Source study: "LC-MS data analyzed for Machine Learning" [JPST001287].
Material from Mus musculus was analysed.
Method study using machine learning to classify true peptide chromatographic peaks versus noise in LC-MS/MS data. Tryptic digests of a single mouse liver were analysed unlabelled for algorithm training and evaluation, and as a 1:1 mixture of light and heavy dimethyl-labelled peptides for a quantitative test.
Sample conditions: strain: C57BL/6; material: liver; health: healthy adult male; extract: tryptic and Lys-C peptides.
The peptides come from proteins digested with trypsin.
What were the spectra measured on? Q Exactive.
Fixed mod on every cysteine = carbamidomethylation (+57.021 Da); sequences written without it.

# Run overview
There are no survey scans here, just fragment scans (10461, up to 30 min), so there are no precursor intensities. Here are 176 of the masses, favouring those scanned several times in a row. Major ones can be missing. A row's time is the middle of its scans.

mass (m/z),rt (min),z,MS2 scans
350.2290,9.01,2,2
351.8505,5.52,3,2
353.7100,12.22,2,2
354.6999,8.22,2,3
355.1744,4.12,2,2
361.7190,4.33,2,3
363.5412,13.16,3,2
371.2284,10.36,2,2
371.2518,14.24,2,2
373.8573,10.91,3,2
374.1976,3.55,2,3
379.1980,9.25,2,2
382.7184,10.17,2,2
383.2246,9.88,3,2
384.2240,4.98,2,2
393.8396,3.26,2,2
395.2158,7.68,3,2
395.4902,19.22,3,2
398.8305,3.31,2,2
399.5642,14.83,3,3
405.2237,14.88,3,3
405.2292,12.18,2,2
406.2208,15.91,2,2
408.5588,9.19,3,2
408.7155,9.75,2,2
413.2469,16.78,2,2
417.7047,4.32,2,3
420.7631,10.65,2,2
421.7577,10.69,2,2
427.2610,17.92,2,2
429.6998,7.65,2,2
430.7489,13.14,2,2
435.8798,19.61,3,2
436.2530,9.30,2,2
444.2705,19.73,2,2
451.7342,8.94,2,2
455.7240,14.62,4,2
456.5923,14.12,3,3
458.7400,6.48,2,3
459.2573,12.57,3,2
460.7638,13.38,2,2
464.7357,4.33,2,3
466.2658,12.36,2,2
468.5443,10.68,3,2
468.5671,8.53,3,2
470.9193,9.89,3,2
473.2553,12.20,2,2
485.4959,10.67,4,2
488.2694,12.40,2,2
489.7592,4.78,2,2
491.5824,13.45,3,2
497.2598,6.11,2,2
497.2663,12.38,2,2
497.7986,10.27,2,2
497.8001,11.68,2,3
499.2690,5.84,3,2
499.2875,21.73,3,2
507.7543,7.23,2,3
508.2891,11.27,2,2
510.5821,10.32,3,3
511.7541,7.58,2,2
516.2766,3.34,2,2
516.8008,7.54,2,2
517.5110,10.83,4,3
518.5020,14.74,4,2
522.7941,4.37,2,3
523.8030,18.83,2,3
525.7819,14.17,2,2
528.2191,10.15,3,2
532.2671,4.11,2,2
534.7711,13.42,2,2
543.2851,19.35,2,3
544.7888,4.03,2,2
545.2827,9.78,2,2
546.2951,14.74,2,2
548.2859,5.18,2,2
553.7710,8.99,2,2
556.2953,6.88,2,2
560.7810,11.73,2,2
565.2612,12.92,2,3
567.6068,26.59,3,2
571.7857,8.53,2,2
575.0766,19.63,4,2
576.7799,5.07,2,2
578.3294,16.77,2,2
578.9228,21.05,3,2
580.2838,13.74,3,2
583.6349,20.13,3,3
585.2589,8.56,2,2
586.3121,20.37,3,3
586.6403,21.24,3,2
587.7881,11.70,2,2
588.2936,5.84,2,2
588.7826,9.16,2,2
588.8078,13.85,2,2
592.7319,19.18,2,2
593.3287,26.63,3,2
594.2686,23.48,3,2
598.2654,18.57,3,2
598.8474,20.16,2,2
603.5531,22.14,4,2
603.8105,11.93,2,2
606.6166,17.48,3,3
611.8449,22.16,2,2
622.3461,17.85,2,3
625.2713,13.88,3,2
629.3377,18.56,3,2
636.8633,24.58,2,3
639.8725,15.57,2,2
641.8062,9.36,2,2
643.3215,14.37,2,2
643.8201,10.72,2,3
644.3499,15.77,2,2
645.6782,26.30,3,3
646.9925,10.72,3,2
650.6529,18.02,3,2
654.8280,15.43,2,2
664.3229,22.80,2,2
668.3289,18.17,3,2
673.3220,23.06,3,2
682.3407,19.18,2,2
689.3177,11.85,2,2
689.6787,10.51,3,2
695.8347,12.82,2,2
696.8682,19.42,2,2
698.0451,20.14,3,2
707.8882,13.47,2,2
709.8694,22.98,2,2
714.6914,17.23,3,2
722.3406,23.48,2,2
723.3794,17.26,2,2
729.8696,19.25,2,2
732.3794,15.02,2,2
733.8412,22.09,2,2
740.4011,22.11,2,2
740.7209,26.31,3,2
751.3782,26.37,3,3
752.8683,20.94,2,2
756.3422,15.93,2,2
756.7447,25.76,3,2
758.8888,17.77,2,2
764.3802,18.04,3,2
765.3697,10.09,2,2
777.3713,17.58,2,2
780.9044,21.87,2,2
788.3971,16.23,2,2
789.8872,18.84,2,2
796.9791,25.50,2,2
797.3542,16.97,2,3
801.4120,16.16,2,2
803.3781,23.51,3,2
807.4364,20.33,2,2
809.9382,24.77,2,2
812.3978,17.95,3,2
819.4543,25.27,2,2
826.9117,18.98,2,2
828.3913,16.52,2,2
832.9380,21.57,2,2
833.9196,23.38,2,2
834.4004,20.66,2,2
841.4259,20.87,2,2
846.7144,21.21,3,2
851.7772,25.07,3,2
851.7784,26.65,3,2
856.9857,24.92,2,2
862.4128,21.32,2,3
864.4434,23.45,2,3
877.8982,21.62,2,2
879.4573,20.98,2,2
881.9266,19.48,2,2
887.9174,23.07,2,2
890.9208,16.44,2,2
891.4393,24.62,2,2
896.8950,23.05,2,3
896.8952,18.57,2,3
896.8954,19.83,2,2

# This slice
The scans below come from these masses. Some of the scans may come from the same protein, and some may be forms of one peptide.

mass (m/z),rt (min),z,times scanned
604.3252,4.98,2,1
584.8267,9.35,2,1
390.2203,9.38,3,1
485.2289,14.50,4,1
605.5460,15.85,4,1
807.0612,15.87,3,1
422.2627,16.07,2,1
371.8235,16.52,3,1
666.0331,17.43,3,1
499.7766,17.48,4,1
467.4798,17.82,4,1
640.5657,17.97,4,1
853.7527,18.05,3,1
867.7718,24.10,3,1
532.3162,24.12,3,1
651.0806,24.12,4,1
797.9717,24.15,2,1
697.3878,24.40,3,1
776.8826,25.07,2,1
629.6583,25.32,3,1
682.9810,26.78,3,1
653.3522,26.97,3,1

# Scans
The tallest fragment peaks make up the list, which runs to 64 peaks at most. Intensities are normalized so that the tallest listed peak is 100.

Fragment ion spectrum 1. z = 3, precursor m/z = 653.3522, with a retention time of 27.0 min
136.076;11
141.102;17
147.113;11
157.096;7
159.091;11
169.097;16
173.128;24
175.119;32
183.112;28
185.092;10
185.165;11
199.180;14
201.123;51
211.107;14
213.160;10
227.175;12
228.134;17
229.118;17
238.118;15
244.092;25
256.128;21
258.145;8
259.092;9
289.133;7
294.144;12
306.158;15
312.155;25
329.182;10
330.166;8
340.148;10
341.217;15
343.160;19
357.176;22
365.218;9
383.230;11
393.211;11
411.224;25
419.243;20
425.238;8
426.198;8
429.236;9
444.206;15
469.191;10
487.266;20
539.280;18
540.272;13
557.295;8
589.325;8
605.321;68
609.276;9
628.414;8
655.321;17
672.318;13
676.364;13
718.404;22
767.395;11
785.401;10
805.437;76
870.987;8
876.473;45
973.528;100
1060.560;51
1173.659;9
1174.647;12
Candidate sequences: {"EVTVQDLLSPASIWLMR": 0.99}
Protein: UDP-glucuronosyltransferase 1A1 (Ugt1a1, Q63886)
Fragment matches: 175.119 y_1; 306.158 y_2; 419.243 y_3; 605.321 y_4; 718.404 y_5; 805.437 y_6; 876.473 y_7; 973.528 y_8; 487.266 y_8(2+); 1060.560 y_9; 229.118 b_2; 330.166 b_3; 429.236 b_4; 557.295 b_5; 672.318 b_6; 785.401 b_7; 289.133 y_2-NH3; 211.107 b_2-H2O; 312.155 b_3-H2O; 411.224 b_4-H2O; 539.280 b_5-H2O; 540.272 b_5-NH3; 767.395 b_7-H2O; 201.123 a_2; 141.102 internal PA-CO; 157.096 internal SP-CO; 169.097 internal PA; 185.092 internal SP; 199.180 internal LL-CO; 227.175 internal LL; 228.134 internal VQ; 238.118 internal SPA-H2O; 244.092 internal QD; 256.128 internal SPA; 329.182 internal TVQ; 343.160 internal VQD; 357.176 internal QDL; 444.206 internal TVQD; 159.091 imm(W)

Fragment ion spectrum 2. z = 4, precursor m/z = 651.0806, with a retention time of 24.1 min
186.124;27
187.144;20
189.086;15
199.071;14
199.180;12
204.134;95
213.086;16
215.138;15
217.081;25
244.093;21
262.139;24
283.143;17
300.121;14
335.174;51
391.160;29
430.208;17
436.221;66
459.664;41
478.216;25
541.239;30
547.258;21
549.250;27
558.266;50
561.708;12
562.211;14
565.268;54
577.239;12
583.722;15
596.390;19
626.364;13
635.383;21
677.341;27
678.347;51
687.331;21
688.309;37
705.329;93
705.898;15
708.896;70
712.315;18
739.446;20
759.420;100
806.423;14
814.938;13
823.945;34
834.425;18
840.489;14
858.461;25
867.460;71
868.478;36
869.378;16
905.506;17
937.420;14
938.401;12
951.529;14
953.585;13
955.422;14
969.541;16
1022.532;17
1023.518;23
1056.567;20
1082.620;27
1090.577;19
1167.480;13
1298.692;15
Candidate sequences: {"KWDQFYSETLGRPTTLIETMGK": 0.99}
Protein: UDP-glucuronosyltransferase (Ugt2b36, Q3UEP4)
Fragment matches: 204.134 y_2; 335.174 y_3; 436.221 y_4; 565.268 y_5; 678.347 y_6; 1090.577 y_10; 708.896 y_13(2+); 759.420 y_14(2+); 823.945 y_15(2+); 867.460 y_16(2+); 1022.532 y_18(2+); 430.208 b_3; 558.266 b_4; 705.329 b_5; 955.422 b_7; 478.216 b_7(2+); 186.124 y_2-H2O; 547.258 y_5-H2O; 814.938 y_15-H2O(2+); 858.461 y_16-H2O(2+); 541.239 b_4-NH3; 687.331 b_5-H2O; 688.309 b_5-NH3; 937.420 b_7-H2O; 938.401 b_7-NH3; 677.341 a_5; 187.144 internal TL-CO; 189.086 internal SE-CO; 199.071 internal SE-H2O; 215.138 internal TL; 217.081 internal SE; 244.093 internal DQ; 391.160 internal DQF; 577.239 internal WDQF

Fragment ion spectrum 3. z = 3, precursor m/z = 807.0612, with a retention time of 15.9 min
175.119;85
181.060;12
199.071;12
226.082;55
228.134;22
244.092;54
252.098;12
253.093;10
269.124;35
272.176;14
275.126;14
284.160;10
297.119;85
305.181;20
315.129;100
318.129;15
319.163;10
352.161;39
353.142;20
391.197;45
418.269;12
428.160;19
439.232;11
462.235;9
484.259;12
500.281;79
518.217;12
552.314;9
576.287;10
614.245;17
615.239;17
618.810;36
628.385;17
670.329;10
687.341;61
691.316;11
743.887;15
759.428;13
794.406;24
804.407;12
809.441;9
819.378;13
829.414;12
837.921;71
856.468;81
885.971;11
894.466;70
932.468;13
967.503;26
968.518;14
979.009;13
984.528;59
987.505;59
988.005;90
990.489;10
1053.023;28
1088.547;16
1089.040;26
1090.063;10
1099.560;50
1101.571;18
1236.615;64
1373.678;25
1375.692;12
Candidate sequences: {"ENAMWLSTIHHDQPMKPLDR": 0.99}
Protein: UDP-glucuronosyltransferase (Ugt2b36, Q3UEP4)
Fragment matches: 175.119 y_1; 500.281 y_4; 628.385 y_5; 856.468 y_7; 984.528 y_8; 1099.560 y_9; 1236.615 y_10; 618.810 y_10(2+); 1373.678 y_11; 687.341 y_11(2+); 743.887 y_12(2+); 794.406 y_13(2+); 837.921 y_14(2+); 894.466 y_15(2+); 987.505 y_16(2+); 1053.023 y_17(2+); 1088.547 y_18(2+); 244.092 b_2; 315.129 b_3; 967.503 y_8-NH3; 484.259 y_8-NH3(2+); 829.414 y_14-NH3(2+); 226.082 b_2-H2O; 297.119 b_3-H2O; 428.160 b_4-H2O; 614.245 b_5-H2O; 253.093 internal HD; 275.126 internal HH; 318.129 internal MW; 439.232 internal STIH; 988.005 y_16(2+) iso1; 1089.040 y_18(2+) iso1

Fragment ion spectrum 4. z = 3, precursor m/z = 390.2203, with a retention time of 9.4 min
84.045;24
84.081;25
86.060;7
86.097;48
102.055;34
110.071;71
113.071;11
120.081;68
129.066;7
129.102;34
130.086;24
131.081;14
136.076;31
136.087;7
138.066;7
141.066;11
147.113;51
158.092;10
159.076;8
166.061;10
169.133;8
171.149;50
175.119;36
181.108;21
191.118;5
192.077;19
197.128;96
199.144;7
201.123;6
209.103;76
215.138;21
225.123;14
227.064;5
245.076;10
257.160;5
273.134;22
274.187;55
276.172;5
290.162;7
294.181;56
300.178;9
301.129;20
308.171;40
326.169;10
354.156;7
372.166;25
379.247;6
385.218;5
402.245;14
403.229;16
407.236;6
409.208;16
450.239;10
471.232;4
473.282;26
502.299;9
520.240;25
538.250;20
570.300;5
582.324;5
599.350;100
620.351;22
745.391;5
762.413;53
Candidate sequences: {"VVAHYPVEVR": 0.99}
Protein: L-gulonolactone oxidase (Gulo, P58710)
Fragment matches: 175.119 y_1; 274.187 y_2; 403.229 y_3; 502.299 y_4; 599.350 y_5; 300.178 y_5(2+); 762.413 y_6; 450.239 y_7(2+); 199.144 b_2; 407.236 b_4; 570.300 b_5; 158.092 y_1-NH3; 257.160 y_2-NH3; 385.218 y_3-H2O; 582.324 y_5-NH3; 745.391 y_6-NH3; 171.149 a_2; 379.247 a_4; 308.171 internal VAH; 326.169 internal PVE; 372.166 internal AHY; 471.232 internal VAHY; 84.045 imm(E-H2O); 102.055 imm(E); 110.071 imm(H); 136.076 imm(Y)

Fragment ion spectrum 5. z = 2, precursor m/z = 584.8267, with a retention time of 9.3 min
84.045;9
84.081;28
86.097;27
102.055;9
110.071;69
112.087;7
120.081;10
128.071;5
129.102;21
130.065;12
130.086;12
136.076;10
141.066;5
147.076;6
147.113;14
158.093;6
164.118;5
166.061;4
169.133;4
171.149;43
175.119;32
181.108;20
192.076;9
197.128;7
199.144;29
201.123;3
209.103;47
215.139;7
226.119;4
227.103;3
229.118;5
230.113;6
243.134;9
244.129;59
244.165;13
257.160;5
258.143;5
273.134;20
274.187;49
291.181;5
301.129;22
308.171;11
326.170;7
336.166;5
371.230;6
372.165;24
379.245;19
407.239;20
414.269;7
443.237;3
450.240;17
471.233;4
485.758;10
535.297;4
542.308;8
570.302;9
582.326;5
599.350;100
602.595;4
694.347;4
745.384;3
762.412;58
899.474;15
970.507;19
Same neutral mass as scan 4, in a different charge state and at about the same time. The peaks in common include scan 4's b_2, b_4, b_5, y_1, y_2, y_5, y_6 and y_7(2+).
Candidate sequences: {"VVAHYPVEVR": 0.99}
Protein: L-gulonolactone oxidase (Gulo, P58710)
Fragment matches: 175.119 y_1; 274.187 y_2; 599.350 y_5; 762.412 y_6; 899.474 y_7; 450.240 y_7(2+); 970.507 y_8; 485.758 y_8(2+); 535.297 y_9(2+); 199.144 b_2; 407.239 b_4; 570.302 b_5; 158.093 y_1-NH3; 257.160 y_2-NH3; 582.326 y_5-NH3; 745.384 y_6-NH3; 171.149 a_2; 379.245 a_4; 542.308 a_5; 169.133 internal PV-CO; 181.108 internal AH-CO; 197.128 internal PV; 201.123 internal VE-CO; 209.103 internal AH; 229.118 internal VE; 273.134 internal HY-CO; 301.129 internal HY; 308.171 internal VAH; 326.170 internal PVE; 372.165 internal AHY; 471.233 internal VAHY; 84.045 imm(E-H2O); 102.055 imm(E); 110.071 imm(H); 112.087 imm(R-NH3); 136.076 imm(Y)

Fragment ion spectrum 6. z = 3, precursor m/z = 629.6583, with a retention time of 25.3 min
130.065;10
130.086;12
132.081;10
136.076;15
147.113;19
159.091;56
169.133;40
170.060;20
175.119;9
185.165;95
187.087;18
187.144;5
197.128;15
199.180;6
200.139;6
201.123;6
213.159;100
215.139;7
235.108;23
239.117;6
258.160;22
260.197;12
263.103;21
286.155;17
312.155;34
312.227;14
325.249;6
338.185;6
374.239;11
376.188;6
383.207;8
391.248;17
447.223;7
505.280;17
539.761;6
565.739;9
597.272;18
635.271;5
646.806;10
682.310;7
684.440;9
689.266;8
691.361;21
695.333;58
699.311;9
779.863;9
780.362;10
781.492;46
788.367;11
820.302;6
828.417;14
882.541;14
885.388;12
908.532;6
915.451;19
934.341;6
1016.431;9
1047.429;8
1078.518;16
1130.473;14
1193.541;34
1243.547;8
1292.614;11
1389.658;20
Candidate sequences: {"VLVWPVDYSHWMNIK": 0.99}
Protein: UDP-glucuronosyltransferase (Ugt2b36, Q3UEP4)
Fragment matches: 147.113 y_1; 260.197 y_2; 374.239 y_3; 505.280 y_4; 691.361 y_5; 828.417 y_6; 915.451 y_7; 1078.518 y_8; 539.761 y_8(2+); 1193.541 y_9; 597.272 y_9(2+); 1292.614 y_10; 646.806 y_10(2+); 1389.658 y_11; 695.333 y_11(2+); 788.367 y_12(2+); 213.159 b_2; 312.227 b_3; 130.086 y_1-NH3; 779.863 y_12-NH3(2+); 185.165 a_2; 169.133 internal PV-CO; 197.128 internal PV; 258.160 internal VW-CO; 286.155 internal VW; 312.155 internal PVD; 383.207 internal VWP; 699.311 internal PVDYSH; 136.076 imm(Y); 159.091 imm(W); 780.362 y_12-NH3(2+) iso1

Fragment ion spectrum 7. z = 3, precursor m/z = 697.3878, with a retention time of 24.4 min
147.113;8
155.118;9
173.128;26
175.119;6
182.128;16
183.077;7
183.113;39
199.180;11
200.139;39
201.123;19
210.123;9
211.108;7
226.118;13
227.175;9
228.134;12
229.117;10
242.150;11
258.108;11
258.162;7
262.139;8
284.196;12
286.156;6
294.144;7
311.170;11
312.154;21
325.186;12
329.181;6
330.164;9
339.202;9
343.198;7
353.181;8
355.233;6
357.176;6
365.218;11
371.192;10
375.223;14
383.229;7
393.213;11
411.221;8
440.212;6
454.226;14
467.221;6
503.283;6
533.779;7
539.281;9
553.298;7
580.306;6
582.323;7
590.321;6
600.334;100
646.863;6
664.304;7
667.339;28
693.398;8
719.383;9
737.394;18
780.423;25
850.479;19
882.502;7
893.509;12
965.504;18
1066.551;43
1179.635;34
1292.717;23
Candidate sequences: {"QVTVEAGILLTDLHPQLDK": 0.99}
Protein: L-gulonolactone oxidase (Gulo, P58710)
Fragment matches: 147.113 y_1; 262.139 y_2; 375.223 y_3; 503.283 y_4; 600.334 y_5; 737.394 y_6; 850.479 y_7; 965.504 y_8; 1066.551 y_9; 533.779 y_9(2+); 1179.635 y_10; 590.321 y_10(2+); 1292.717 y_11; 646.863 y_11(2+); 228.134 b_2; 329.181 b_3; 582.323 y_5-H2O; 719.383 y_6-H2O; 210.123 b_2-H2O; 211.108 b_2-NH3; 311.170 b_3-H2O; 312.154 b_3-NH3; 411.221 b_4-NH3; 539.281 b_5-H2O; 667.339 b_7-H2O; 780.423 b_8-H2O; 893.509 b_9-H2O; 200.139 a_2; 173.128 internal VT-CO; 183.113 internal VT-H2O; 199.180 internal IL-CO; 201.123 internal VT; 226.118 internal PQ; 227.175 internal IL; 229.117 internal VE; 242.150 internal QL; 258.108 internal EAG; 284.196 internal GIL; 330.164 internal TVE; 339.202 internal PQL; 355.233 internal AGIL; 357.176 internal QLD; 371.192 internal EAGI; 454.226 internal PQLD; 467.221 internal TDLH

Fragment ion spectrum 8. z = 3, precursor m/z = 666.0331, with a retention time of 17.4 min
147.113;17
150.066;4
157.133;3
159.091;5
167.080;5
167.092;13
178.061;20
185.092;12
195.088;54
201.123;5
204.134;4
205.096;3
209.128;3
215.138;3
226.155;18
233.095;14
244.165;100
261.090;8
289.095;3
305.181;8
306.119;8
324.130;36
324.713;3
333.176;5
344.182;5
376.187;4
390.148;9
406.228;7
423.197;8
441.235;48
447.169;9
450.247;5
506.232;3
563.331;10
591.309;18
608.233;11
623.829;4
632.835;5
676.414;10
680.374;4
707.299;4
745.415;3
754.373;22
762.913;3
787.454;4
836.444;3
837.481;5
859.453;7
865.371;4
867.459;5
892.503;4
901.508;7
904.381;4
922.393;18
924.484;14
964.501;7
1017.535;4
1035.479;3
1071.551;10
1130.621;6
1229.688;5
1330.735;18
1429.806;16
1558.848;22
Candidate sequences: {"GHEVTVLRPSTSIFLDPK": 0.90}
Protein: UDP-glucuronosyltransferase (Ugt2b36, Q3UEP4)
Fragment matches: 147.113 y_1; 244.165 y_2; 787.454 y_14(2+); 901.508 y_16(2+); 195.088 b_2; 324.130 b_3; 423.197 b_4; 892.503 b_8; 632.835 b_12(2+); 762.913 b_14(2+); 226.155 y_2-H2O; 306.119 b_3-H2O; 506.232 b_5-H2O; 623.829 b_12-H2O(2+); 680.374 b_13-H2O(2+); 167.092 a_2; 376.187 internal FLD
Looks chimeric with: EMFGLYGQTTGK, charge 2, m/z 666.32; its peaks: 204.134 y_2; 261.090 b_2; 305.181 y_3; 406.228 y_4; 591.309 y_6; 754.373 y_7; 867.459 y_8; 924.484 y_9; 1071.551 y_10

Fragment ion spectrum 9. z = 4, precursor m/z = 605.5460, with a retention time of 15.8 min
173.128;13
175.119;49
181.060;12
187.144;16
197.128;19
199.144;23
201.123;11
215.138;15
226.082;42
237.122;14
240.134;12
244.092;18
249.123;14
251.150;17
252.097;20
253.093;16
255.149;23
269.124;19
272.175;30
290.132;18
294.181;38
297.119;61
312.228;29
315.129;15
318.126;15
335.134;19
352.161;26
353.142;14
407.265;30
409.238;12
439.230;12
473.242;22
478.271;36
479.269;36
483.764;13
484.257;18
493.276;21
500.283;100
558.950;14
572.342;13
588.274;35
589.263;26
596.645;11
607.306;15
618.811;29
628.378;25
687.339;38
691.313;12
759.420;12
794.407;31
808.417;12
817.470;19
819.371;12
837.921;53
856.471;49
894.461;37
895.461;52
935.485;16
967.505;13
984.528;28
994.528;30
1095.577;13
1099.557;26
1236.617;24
The same neutral mass as scan 3, in a different charge state and at about the same time. Shared peaks include that scan's y_8, y_9, y_10, y_10(2+), y_11(2+), y_13(2+), y_14(2+) and y_15(2+).
Candidate sequences: {"ENAMWLSTIHHDQPMKPLDR": 0.99}
Protein: UDP-glucuronosyltransferase (Ugt2b36, Q3UEP4)
Fragment matches: 175.119 y_1; 500.283 y_4; 628.378 y_5; 759.420 y_6; 856.471 y_7; 984.528 y_8; 1099.557 y_9; 1236.617 y_10; 618.811 y_10(2+); 687.339 y_11(2+); 794.407 y_13(2+); 837.921 y_14(2+); 558.950 y_14(3+); 894.461 y_15(2+); 596.645 y_15(3+); 244.092 b_2; 315.129 b_3; 967.505 y_8-NH3; 483.764 y_8-H2O(2+); 484.257 y_8-NH3(2+); 226.082 b_2-H2O; 297.119 b_3-H2O; 173.128 internal LS-CO; 187.144 internal TI-CO; 197.128 internal TI-H2O; 201.123 internal LS; 215.138 internal TI; 251.150 internal IH; 253.093 internal HD; 290.132 internal MW-CO; 318.126 internal MW; 439.230 internal STIH

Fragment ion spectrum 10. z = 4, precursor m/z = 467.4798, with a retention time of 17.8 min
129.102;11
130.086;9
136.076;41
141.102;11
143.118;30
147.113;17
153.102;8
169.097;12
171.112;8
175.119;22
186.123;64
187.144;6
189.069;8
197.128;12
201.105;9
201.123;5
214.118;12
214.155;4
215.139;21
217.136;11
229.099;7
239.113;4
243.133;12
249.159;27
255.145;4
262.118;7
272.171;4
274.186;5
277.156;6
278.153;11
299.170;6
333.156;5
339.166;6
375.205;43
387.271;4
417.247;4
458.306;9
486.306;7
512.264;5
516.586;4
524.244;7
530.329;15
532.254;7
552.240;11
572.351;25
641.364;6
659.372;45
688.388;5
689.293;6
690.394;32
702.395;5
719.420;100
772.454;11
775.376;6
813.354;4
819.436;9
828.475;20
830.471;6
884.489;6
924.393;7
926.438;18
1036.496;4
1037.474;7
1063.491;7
Candidate sequences: {"MGLQINFHGDELHPMK": 0.90}
Protein: Probable imidazolonepropionase (Amdhd1, Q9DBA8)
Fragment matches: 147.113 y_1; 278.153 y_2; 375.205 y_3; 512.264 y_4; 926.438 y_8; 1063.491 y_9; 532.254 y_9(2+); 189.069 b_2; 129.102 y_1-H2O; 130.086 y_1-NH3

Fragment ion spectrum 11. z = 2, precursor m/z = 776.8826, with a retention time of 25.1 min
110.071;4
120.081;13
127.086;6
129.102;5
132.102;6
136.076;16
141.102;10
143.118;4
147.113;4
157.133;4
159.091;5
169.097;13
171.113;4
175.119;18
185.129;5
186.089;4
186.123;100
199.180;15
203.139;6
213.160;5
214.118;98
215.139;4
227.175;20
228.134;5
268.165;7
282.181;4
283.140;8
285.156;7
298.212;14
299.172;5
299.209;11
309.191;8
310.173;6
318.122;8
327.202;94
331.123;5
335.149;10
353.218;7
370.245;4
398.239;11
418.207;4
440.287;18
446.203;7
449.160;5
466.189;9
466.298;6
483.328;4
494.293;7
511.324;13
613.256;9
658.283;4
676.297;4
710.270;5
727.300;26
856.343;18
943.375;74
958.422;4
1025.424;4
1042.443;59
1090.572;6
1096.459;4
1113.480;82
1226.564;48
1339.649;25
Candidate sequences: {"NVLLAVSENFMCR": 0.99}
Protein: UDP-glucuronosyltransferase 1A1 (Ugt1a1, Q63886)
Fragment matches: 175.119 y_1; 335.149 y_2; 466.189 y_3; 613.256 y_4; 727.300 y_5; 856.343 y_6; 943.375 y_7; 1042.443 y_8; 1113.480 y_9; 1226.564 y_10; 1339.649 y_11; 214.118 b_2; 327.202 b_3; 440.287 b_4; 511.324 b_5; 318.122 y_2-NH3; 449.160 y_3-NH3; 710.270 y_5-NH3; 1025.424 y_8-NH3; 1096.459 y_9-NH3; 309.191 b_3-H2O; 310.173 b_3-NH3; 494.293 b_5-NH3; 186.123 a_2; 299.209 a_3; 483.328 a_5; 143.118 internal AV-CO; 157.133 internal LA-CO; 171.113 internal AV; 185.129 internal LA; 199.180 internal LL-CO; 213.160 internal VL; 227.175 internal LL; 298.212 internal LLA; 331.123 internal SEN; 120.081 imm(F)

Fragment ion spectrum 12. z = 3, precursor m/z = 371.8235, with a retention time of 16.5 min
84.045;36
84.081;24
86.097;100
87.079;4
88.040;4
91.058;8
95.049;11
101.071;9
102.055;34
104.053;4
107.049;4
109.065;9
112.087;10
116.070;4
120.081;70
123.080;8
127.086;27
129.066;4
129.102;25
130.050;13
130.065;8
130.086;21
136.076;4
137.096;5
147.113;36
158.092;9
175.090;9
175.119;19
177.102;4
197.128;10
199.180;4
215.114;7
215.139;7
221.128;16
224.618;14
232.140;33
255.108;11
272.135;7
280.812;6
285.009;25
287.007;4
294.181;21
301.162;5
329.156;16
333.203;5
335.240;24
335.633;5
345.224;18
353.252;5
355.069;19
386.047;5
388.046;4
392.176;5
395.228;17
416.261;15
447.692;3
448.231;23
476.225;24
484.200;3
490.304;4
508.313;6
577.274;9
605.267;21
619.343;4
Candidate sequences: {"AMEIAEALGR + an iron(III) ion in place of three protons (+52.911 Da) (site open)": 0.40, "other": 0.60}
Protein: UDP-glucuronosyltransferase 1A1 (Ugt1a1, Q63886) (or a close relative), if the peptide is right
Fragment matches: 175.119 y_1; 232.140 y_2; 345.224 y_3; 416.261 y_4; 158.092 y_1-NH3; 215.114 y_2-NH3; 175.090 a_2; 84.045 imm(E-H2O); 86.097 imm(L/I); 102.055 imm(E); 104.053 imm(M); 112.087 imm(R-NH3)

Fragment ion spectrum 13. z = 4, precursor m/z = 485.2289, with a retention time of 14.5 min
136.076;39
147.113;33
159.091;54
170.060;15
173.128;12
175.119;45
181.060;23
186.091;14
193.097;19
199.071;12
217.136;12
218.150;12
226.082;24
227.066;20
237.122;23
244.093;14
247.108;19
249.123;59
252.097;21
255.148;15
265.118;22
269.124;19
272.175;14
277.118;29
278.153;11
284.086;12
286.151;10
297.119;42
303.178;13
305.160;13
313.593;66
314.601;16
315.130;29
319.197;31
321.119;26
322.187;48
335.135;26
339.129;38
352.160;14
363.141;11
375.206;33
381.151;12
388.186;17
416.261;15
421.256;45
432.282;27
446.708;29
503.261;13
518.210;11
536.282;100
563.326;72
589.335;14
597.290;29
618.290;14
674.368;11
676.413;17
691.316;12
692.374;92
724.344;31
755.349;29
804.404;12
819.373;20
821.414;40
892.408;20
Compared with scan 9, the neutral mass is about 481.27 Da lighter. Shared peaks include scan 9's b_2 and b_3. Shifted by that mass: scan 9's y_5 to 147.113 (y_1 here), y_6 to 278.153 (y_2 here), y_7 to 375.206 (y_3 here), y_8 to 503.261 (y_4 here), y_9 to 618.290 (y_5 here).
Candidate sequences: {"ENAMWLSTIHHDQPMK": 0.99}
Protein: UDP-glucuronosyltransferase (Ugt2b36, Q3UEP4)
Fragment matches: 147.113 y_1; 278.153 y_2; 375.206 y_3; 503.261 y_4; 618.290 y_5; 755.349 y_6; 892.408 y_7; 446.708 y_7(2+); 597.290 y_10(2+); 244.093 b_2; 315.130 b_3; 226.082 b_2-H2O; 227.066 b_2-NH3; 297.119 b_3-H2O; 381.151 internal HDQ; 518.210 internal HHDQ; 159.091 imm(W)

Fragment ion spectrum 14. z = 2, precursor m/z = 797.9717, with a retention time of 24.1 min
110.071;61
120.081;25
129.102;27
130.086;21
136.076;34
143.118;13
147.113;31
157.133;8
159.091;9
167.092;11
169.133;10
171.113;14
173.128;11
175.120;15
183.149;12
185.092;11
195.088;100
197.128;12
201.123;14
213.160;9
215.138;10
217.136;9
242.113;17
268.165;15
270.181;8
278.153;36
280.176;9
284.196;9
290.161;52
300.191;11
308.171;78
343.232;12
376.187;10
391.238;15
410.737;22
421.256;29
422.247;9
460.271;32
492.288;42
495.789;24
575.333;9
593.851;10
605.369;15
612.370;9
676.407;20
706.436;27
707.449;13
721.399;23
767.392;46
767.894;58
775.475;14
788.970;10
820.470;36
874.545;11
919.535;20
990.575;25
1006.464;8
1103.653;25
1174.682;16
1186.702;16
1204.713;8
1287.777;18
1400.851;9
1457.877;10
Candidate sequences: {"HGILATQVVALTLMK": 0.99}
Protein: L-gulonolactone oxidase (Gulo, P58710)
Fragment matches: 147.113 y_1; 278.153 y_2; 391.238 y_3; 605.369 y_5; 676.407 y_6; 775.475 y_7; 874.545 y_8; 1174.682 y_11; 1287.777 y_12; 1400.851 y_13; 1457.877 y_14; 195.088 b_2; 308.171 b_3; 421.256 b_4; 492.288 b_5; 721.399 b_7; 820.470 b_8; 410.737 b_8(2+); 919.535 b_9; 460.271 b_9(2+); 990.575 b_10; 495.789 b_10(2+); 1103.653 b_11; 1204.713 b_12; 129.102 y_1-H2O; 130.086 y_1-NH3; 290.161 b_3-H2O; 575.333 b_6-H2O; 1186.702 b_12-H2O; 593.851 b_12-H2O(2+); 167.092 a_2; 280.176 a_3; 788.970 prec-H2O(2+); 143.118 internal GI-CO; 171.113 internal GI; 197.128 internal LT-H2O; 215.138 internal LT; 270.181 internal VVA; 284.196 internal GIL; 110.071 imm(H)

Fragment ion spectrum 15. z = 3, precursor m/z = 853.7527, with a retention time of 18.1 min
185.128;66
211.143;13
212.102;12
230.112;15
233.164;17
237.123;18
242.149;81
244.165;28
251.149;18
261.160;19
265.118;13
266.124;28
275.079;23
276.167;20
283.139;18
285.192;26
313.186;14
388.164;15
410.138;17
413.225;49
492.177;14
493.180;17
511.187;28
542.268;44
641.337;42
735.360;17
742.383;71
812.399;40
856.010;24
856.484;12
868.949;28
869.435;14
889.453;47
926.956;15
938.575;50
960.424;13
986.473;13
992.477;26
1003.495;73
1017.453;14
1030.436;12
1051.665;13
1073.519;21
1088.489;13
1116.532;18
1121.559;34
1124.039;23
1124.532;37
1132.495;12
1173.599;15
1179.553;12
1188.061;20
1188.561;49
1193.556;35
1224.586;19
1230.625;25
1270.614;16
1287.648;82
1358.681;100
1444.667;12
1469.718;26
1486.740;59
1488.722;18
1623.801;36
Candidate sequences: {"LAGATYMDIHQAGGGINFTVEHTR": 0.99}
Protein: Probable imidazolonepropionase (Amdhd1, Q9DBA8)
Fragment matches: 276.167 y_2; 413.225 y_3; 542.268 y_4; 641.337 y_5; 742.383 y_6; 889.453 y_7; 1003.495 y_8; 1173.599 y_10; 1230.625 y_11; 1287.648 y_12; 1358.681 y_13; 1486.740 y_14; 1623.801 y_15; 812.399 y_15(2+); 868.949 y_16(2+); 1124.039 y_20(2+); 1188.061 y_22(2+); 185.128 b_2; 242.149 b_3; 313.186 b_4; 1073.519 b_10; 986.473 y_8-NH3; 1270.614 y_12-NH3; 1469.718 y_14-NH3; 735.360 y_14-NH3(2+); 1179.553 y_22-NH3(2+); 285.192 a_4; 212.102 internal GAT-H2O; 230.112 internal GAT; 237.123 internal TY-CO; 251.149 internal IH; 265.118 internal TY; 266.124 internal HQ; 410.138 internal YMD; 511.187 internal TYMD; 1124.532 y_20(2+) iso1; 1188.561 y_22(2+) iso1

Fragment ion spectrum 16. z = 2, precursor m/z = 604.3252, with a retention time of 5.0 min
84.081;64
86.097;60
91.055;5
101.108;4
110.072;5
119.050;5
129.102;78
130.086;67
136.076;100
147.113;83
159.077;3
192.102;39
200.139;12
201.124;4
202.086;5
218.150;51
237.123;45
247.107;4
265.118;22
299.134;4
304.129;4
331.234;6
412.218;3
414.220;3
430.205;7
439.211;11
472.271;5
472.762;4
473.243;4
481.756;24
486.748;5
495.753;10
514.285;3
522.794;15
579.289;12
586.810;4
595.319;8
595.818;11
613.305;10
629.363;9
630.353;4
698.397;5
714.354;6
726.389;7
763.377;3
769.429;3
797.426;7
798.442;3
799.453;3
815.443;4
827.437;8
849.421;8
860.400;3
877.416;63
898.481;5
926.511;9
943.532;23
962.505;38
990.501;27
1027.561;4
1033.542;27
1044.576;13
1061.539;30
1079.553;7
Candidate sequences: {"YTGTRPSNLAK": 0.99}
Protein: UDP-glucuronosyltransferase 1A1 (Ugt1a1, Q63886) (or a close relative)
Fragment matches: 147.113 y_1; 218.150 y_2; 331.234 y_3; 629.363 y_6; 943.532 y_9; 472.271 y_9(2+); 1044.576 y_10; 522.794 y_10(2+); 265.118 b_2; 579.289 b_5; 763.377 b_7; 877.416 b_8; 439.211 b_8(2+); 990.501 b_9; 495.753 b_9(2+); 1061.539 b_10; 129.102 y_1-H2O; 130.086 y_1-NH3; 200.139 y_2-H2O; 201.124 y_2-NH3; 926.511 y_9-NH3; 1027.561 y_10-NH3; 514.285 y_10-NH3(2+); 247.107 b_2-H2O; 304.129 b_3-H2O; 430.205 b_8-H2O(2+); 486.748 b_9-H2O(2+); 237.123 a_2; 849.421 a_8; 962.505 a_9; 1033.542 a_10; 595.319 prec-H2O(2+); 595.818 prec-NH3(2+); 159.077 internal TG; 299.134 internal PSN; 412.218 internal PSNL; 84.081 imm(K-NH3); 86.097 imm(L/I); 101.108 imm(K); 136.076 imm(Y)

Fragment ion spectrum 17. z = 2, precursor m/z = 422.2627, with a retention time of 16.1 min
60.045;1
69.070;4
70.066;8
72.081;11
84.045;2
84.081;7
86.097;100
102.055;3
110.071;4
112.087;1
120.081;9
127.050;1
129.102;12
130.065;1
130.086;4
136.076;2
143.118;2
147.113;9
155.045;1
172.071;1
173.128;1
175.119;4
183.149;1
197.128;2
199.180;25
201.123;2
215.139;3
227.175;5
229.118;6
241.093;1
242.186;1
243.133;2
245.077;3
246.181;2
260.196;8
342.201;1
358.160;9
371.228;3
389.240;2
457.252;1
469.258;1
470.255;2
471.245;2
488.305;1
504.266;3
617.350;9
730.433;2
Candidate sequences: {"IILDELK": 0.99}
Protein: UDP-glucuronosyltransferase (Ugt2b36, Q3UEP4)
Fragment matches: 147.113 y_1; 260.196 y_2; 389.240 y_3; 504.266 y_4; 617.350 y_5; 730.433 y_6; 227.175 b_2; 129.102 y_1-H2O; 130.086 y_1-NH3; 242.186 y_2-H2O; 371.228 y_3-H2O; 199.180 a_2; 201.123 internal LD-CO; 215.139 internal EL-CO; 229.118 internal LD; 243.133 internal EL; 245.077 internal DE; 342.201 internal ILD; 358.160 internal LDE; 471.245 internal ILDE; 84.045 imm(E-H2O); 84.081 imm(K-NH3); 86.097 imm(L/I); 102.055 imm(E)

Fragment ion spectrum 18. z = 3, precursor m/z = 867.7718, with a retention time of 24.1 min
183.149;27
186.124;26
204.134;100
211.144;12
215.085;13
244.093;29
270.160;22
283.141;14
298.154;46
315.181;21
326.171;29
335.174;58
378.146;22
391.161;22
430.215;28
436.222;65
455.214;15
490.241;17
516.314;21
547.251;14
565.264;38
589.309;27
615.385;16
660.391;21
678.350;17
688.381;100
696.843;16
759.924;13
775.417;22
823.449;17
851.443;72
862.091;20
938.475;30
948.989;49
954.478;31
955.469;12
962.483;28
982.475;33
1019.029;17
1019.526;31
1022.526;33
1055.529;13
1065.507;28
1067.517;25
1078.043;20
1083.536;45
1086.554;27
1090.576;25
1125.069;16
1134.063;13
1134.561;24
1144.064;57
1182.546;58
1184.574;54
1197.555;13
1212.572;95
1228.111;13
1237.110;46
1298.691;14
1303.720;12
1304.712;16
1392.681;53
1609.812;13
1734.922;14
The same neutral mass as scan 2, at another charge and at about the same time. Shared peaks include scan 2's b_3, y_2, y_3, y_4, y_5, y_6, y_10 and y_18(2+).
Candidate sequences: {"KWDQFYSETLGRPTTLIETMGK": 0.99}
Protein: UDP-glucuronosyltransferase (Ugt2b36, Q3UEP4)
Fragment matches: 204.134 y_2; 335.174 y_3; 436.222 y_4; 565.264 y_5; 283.141 y_5(2+); 678.350 y_6; 1090.576 y_10; 1303.720 y_12; 948.989 y_17(2+); 1022.526 y_18(2+); 1086.554 y_19(2+); 1144.064 y_20(2+); 1237.110 y_21(2+); 315.181 b_2; 430.215 b_3; 962.483 b_16(2+); 1019.029 b_17(2+); 1083.536 b_18(2+); 1134.063 b_19(2+); 1228.111 b_21(2+); 186.124 y_2-H2O; 547.251 y_5-H2O; 1078.043 y_19-NH3(2+); 298.154 b_2-NH3; 1125.069 b_19-H2O(2+); 862.091 prec-NH3(3+); 244.093 internal DQ; 391.161 internal DQF; 1019.526 b_17(2+) iso1; 1134.561 b_19(2+) iso1; 1304.712 y_12 iso1
Looks chimeric with: RGFEVVYMTEPIDEYCVQQLK, charge 3, m/z 868.75; its peaks: 490.241 b_4; 516.314 y_4; 589.309 b_5; 615.385 y_5; 688.381 b_6; 775.417 y_6; 851.443 b_7; 938.475 y_7; 982.475 b_8; 1067.517 y_8; 1182.546 y_9; 1212.572 b_10; 1392.681 y_11

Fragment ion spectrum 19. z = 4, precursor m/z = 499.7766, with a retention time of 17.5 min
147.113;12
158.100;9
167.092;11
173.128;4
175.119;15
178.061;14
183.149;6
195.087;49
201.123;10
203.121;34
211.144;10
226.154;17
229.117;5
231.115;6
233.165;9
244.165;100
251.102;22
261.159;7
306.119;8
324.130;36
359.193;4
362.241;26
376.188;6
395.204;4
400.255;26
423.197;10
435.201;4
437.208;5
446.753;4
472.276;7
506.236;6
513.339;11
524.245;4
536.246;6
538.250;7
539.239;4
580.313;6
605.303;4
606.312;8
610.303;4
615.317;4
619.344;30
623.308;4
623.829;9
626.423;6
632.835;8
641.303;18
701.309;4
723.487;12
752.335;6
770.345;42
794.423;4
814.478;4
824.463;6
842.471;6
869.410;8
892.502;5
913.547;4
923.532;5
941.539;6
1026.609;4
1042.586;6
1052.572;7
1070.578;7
The same neutral mass as scan 8, at another charge and at about the same time. Shared peaks include that scan's b_2, b_3, b_4, b_8, b_12(2+), y_1 and y_2.
Candidate sequences: {"GHEVTVLRPSTSIFLDPK": 0.99}
Protein: UDP-glucuronosyltransferase (Ugt2b36, Q3UEP4)
Fragment matches: 147.113 y_1; 244.165 y_2; 359.193 y_3; 472.276 y_4; 619.344 y_5; 195.087 b_2; 324.130 b_3; 423.197 b_4; 524.245 b_5; 623.308 b_6; 892.502 b_8; 446.753 b_8(2+); 632.835 b_12(2+); 226.154 y_2-H2O; 306.119 b_3-H2O; 506.236 b_5-H2O; 605.303 b_6-H2O; 580.313 b_11-H2O(2+); 623.829 b_12-H2O(2+); 167.092 a_2; 395.204 a_4; 173.128 internal VT-CO; 201.123 internal VT; 229.117 internal EV; 233.165 internal IF-CO; 261.159 internal IF; 376.188 internal FLD

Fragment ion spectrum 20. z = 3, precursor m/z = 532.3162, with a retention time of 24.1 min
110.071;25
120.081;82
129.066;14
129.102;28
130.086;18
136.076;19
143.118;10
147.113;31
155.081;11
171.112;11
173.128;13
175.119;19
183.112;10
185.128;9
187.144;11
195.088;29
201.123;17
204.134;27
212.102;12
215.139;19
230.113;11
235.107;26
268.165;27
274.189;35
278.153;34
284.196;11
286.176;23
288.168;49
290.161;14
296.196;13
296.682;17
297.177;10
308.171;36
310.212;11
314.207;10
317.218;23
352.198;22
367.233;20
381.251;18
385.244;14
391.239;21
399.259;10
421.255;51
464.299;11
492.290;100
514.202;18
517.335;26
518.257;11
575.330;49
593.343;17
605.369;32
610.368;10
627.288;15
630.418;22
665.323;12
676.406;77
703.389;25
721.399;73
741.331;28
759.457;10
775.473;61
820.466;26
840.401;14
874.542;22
Same neutral mass as scan 14, in a different charge state and at about the same time. Recurring here: that scan's b_8, y_1, y_2, y_3, y_5, y_6, y_7 and y_8.
Candidate sequences: {"HGILATQVVALTLMK": 0.99}
Protein: L-gulonolactone oxidase (Gulo, P58710)
Fragment matches: 147.113 y_1; 278.153 y_2; 391.239 y_3; 605.369 y_5; 676.406 y_6; 775.473 y_7; 874.542 y_8; 195.088 b_2; 308.171 b_3; 421.255 b_4; 492.290 b_5; 593.343 b_6; 297.177 b_6(2+); 721.399 b_7; 820.466 b_8; 129.102 y_1-H2O; 130.086 y_1-NH3; 290.161 b_3-H2O; 575.330 b_6-H2O; 288.168 b_6-H2O(2+); 703.389 b_7-H2O; 352.198 b_7-H2O(2+); 464.299 a_5; 143.118 internal GI-CO; 171.112 internal GI; 185.128 internal LA; 187.144 internal LT-CO; 212.102 internal TQ-H2O; 215.139 internal LT; 230.113 internal TQ; 268.165 internal LAT-H2O; 284.196 internal GIL; 286.176 internal LAT; 385.244 internal VALT; 399.259 internal ILAT; 110.071 imm(H)

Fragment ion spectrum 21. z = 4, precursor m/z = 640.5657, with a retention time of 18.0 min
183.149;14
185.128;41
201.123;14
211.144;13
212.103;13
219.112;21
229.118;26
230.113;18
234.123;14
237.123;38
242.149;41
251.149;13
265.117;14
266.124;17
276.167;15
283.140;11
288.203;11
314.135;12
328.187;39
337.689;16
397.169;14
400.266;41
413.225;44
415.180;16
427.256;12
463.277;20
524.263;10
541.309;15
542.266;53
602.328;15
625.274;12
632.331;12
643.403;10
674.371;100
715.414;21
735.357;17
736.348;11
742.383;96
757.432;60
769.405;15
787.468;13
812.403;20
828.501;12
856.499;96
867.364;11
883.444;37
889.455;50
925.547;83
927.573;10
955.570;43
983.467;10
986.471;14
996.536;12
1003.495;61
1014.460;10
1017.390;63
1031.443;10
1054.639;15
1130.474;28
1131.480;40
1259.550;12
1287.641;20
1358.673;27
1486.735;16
The same neutral mass as scan 15, in a different charge state and at about the same time. Shared peaks include scan 15's y_4, y_6, y_7, y_8, y_12, y_13, y_14 and y_15(2+).
Candidate sequences: {"LAGATYMDIHQAGGGINFTVEHTR": 0.99}
Protein: Probable imidazolonepropionase (Amdhd1, Q9DBA8)
Fragment matches: 276.167 y_2; 413.225 y_3; 542.266 y_4; 742.383 y_6; 889.455 y_7; 1003.495 y_8; 1287.641 y_12; 1358.673 y_13; 1486.735 y_14; 812.403 y_15(2+); 185.128 b_2; 242.149 b_3; 986.471 y_8-NH3; 735.357 y_14-NH3(2+); 983.467 y_18-NH3(2+); 212.103 internal GAT-H2O; 230.113 internal GAT

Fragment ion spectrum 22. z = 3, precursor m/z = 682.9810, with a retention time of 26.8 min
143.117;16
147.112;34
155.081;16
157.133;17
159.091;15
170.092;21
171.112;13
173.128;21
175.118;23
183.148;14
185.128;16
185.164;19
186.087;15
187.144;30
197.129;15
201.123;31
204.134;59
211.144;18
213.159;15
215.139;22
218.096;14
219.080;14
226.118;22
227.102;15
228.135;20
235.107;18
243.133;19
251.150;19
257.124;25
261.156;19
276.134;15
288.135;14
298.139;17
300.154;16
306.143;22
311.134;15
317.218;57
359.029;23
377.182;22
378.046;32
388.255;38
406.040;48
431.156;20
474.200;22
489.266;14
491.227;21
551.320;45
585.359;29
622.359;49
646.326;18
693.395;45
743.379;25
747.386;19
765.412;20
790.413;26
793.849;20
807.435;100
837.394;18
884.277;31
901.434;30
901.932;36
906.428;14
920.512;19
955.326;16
Candidate sequences: {"MSMPEALAAATINAAYALGK with an iron(III) ion in place of three protons (+52.911 Da) (unlocalised)": 0.90}
Protein: Probable imidazolonepropionase (Amdhd1, Q9DBA8)
Fragment matches: 147.112 y_1; 204.134 y_2; 317.218 y_3; 388.255 y_4; 551.320 y_5; 622.359 y_6; 693.395 y_7; 807.435 y_8; 920.512 y_9; 219.080 b_2; 884.277 b_8; 955.326 b_9; 790.413 y_8-NH3; 906.428 y_18-NH3(2+); 257.124 internal NAA; 306.143 internal AAY; 377.182 internal AAYA

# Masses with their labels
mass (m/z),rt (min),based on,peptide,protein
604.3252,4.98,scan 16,YTGTRPSNLAK,Ugt1a1 (or a close relative)
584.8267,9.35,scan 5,VVAHYPVEVR,Gulo
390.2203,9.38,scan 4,VVAHYPVEVR,Gulo
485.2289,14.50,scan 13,ENAMWLSTIHHDQPMK,Ugt2b36
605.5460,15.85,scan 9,ENAMWLSTIHHDQPMKPLDR,Ugt2b36
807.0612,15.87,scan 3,ENAMWLSTIHHDQPMKPLDR,Ugt2b36
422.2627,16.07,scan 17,IILDELK,Ugt2b36
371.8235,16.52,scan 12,AMEIAEALGR with an iron(III) ion in place of three protons (+52.911 Da) (unlocalised) (only a guess),"Ugt1a1 (or a close relative), if the peptide is right"
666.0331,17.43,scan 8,GHEVTVLRPSTSIFLDPK,Ugt2b36
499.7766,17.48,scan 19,GHEVTVLRPSTSIFLDPK,Ugt2b36
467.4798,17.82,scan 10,MGLQINFHGDELHPMK,Amdhd1
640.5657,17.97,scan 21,LAGATYMDIHQAGGGINFTVEHTR,Amdhd1
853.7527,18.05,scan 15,LAGATYMDIHQAGGGINFTVEHTR,Amdhd1
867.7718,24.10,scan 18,KWDQFYSETLGRPTTLIETMGK,Ugt2b36
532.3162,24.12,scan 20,HGILATQVVALTLMK,Gulo
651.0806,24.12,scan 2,KWDQFYSETLGRPTTLIETMGK,Ugt2b36
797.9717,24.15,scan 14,HGILATQVVALTLMK,Gulo
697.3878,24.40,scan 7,QVTVEAGILLTDLHPQLDK,Gulo
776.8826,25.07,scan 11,NVLLAVSENFMCR,Ugt1a1
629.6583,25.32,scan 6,VLVWPVDYSHWMNIK,Ugt2b36
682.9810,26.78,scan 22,"MSMPEALAAATINAAYALGK, carrying an iron(III) ion in place of three protons (+52.911 Da) at an undetermined site",Amdhd1
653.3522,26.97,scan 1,EVTVQDLLSPASIWLMR,Ugt1a1

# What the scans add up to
- Scans 1, 11 and 16: 3 peptides of UDP-glucuronosyltransferase 1A1 (Ugt1a1, Q63886). These scans cover residues 214-226, 243-259 and 339-349 of its 535 residues. 1 of the peptides could also come from a close relative. Scan 12 may belong here too.
- Scans 2, 3, 6, 8, 9, 13, 17, 18 and 19: 6 peptides of UDP-glucuronosyltransferase (Ugt2b36, Q3UEP4). These scans cover residues 26-47, 50-67, 232-253 and 441-460 of its 530 residues.
- Scans 4, 5, 7, 14 and 20: 3 peptides of L-gulonolactone oxidase (Gulo, P58710). These scans cover residues 84-102, 133-147 and 333-342 of its 440 residues.
- Scans 10, 15, 21 and 22: 3 peptides of Probable imidazolonepropionase (Amdhd1, Q9DBA8). These scans cover residues 104-127, 253-268 and 357-376 of its 426 residues.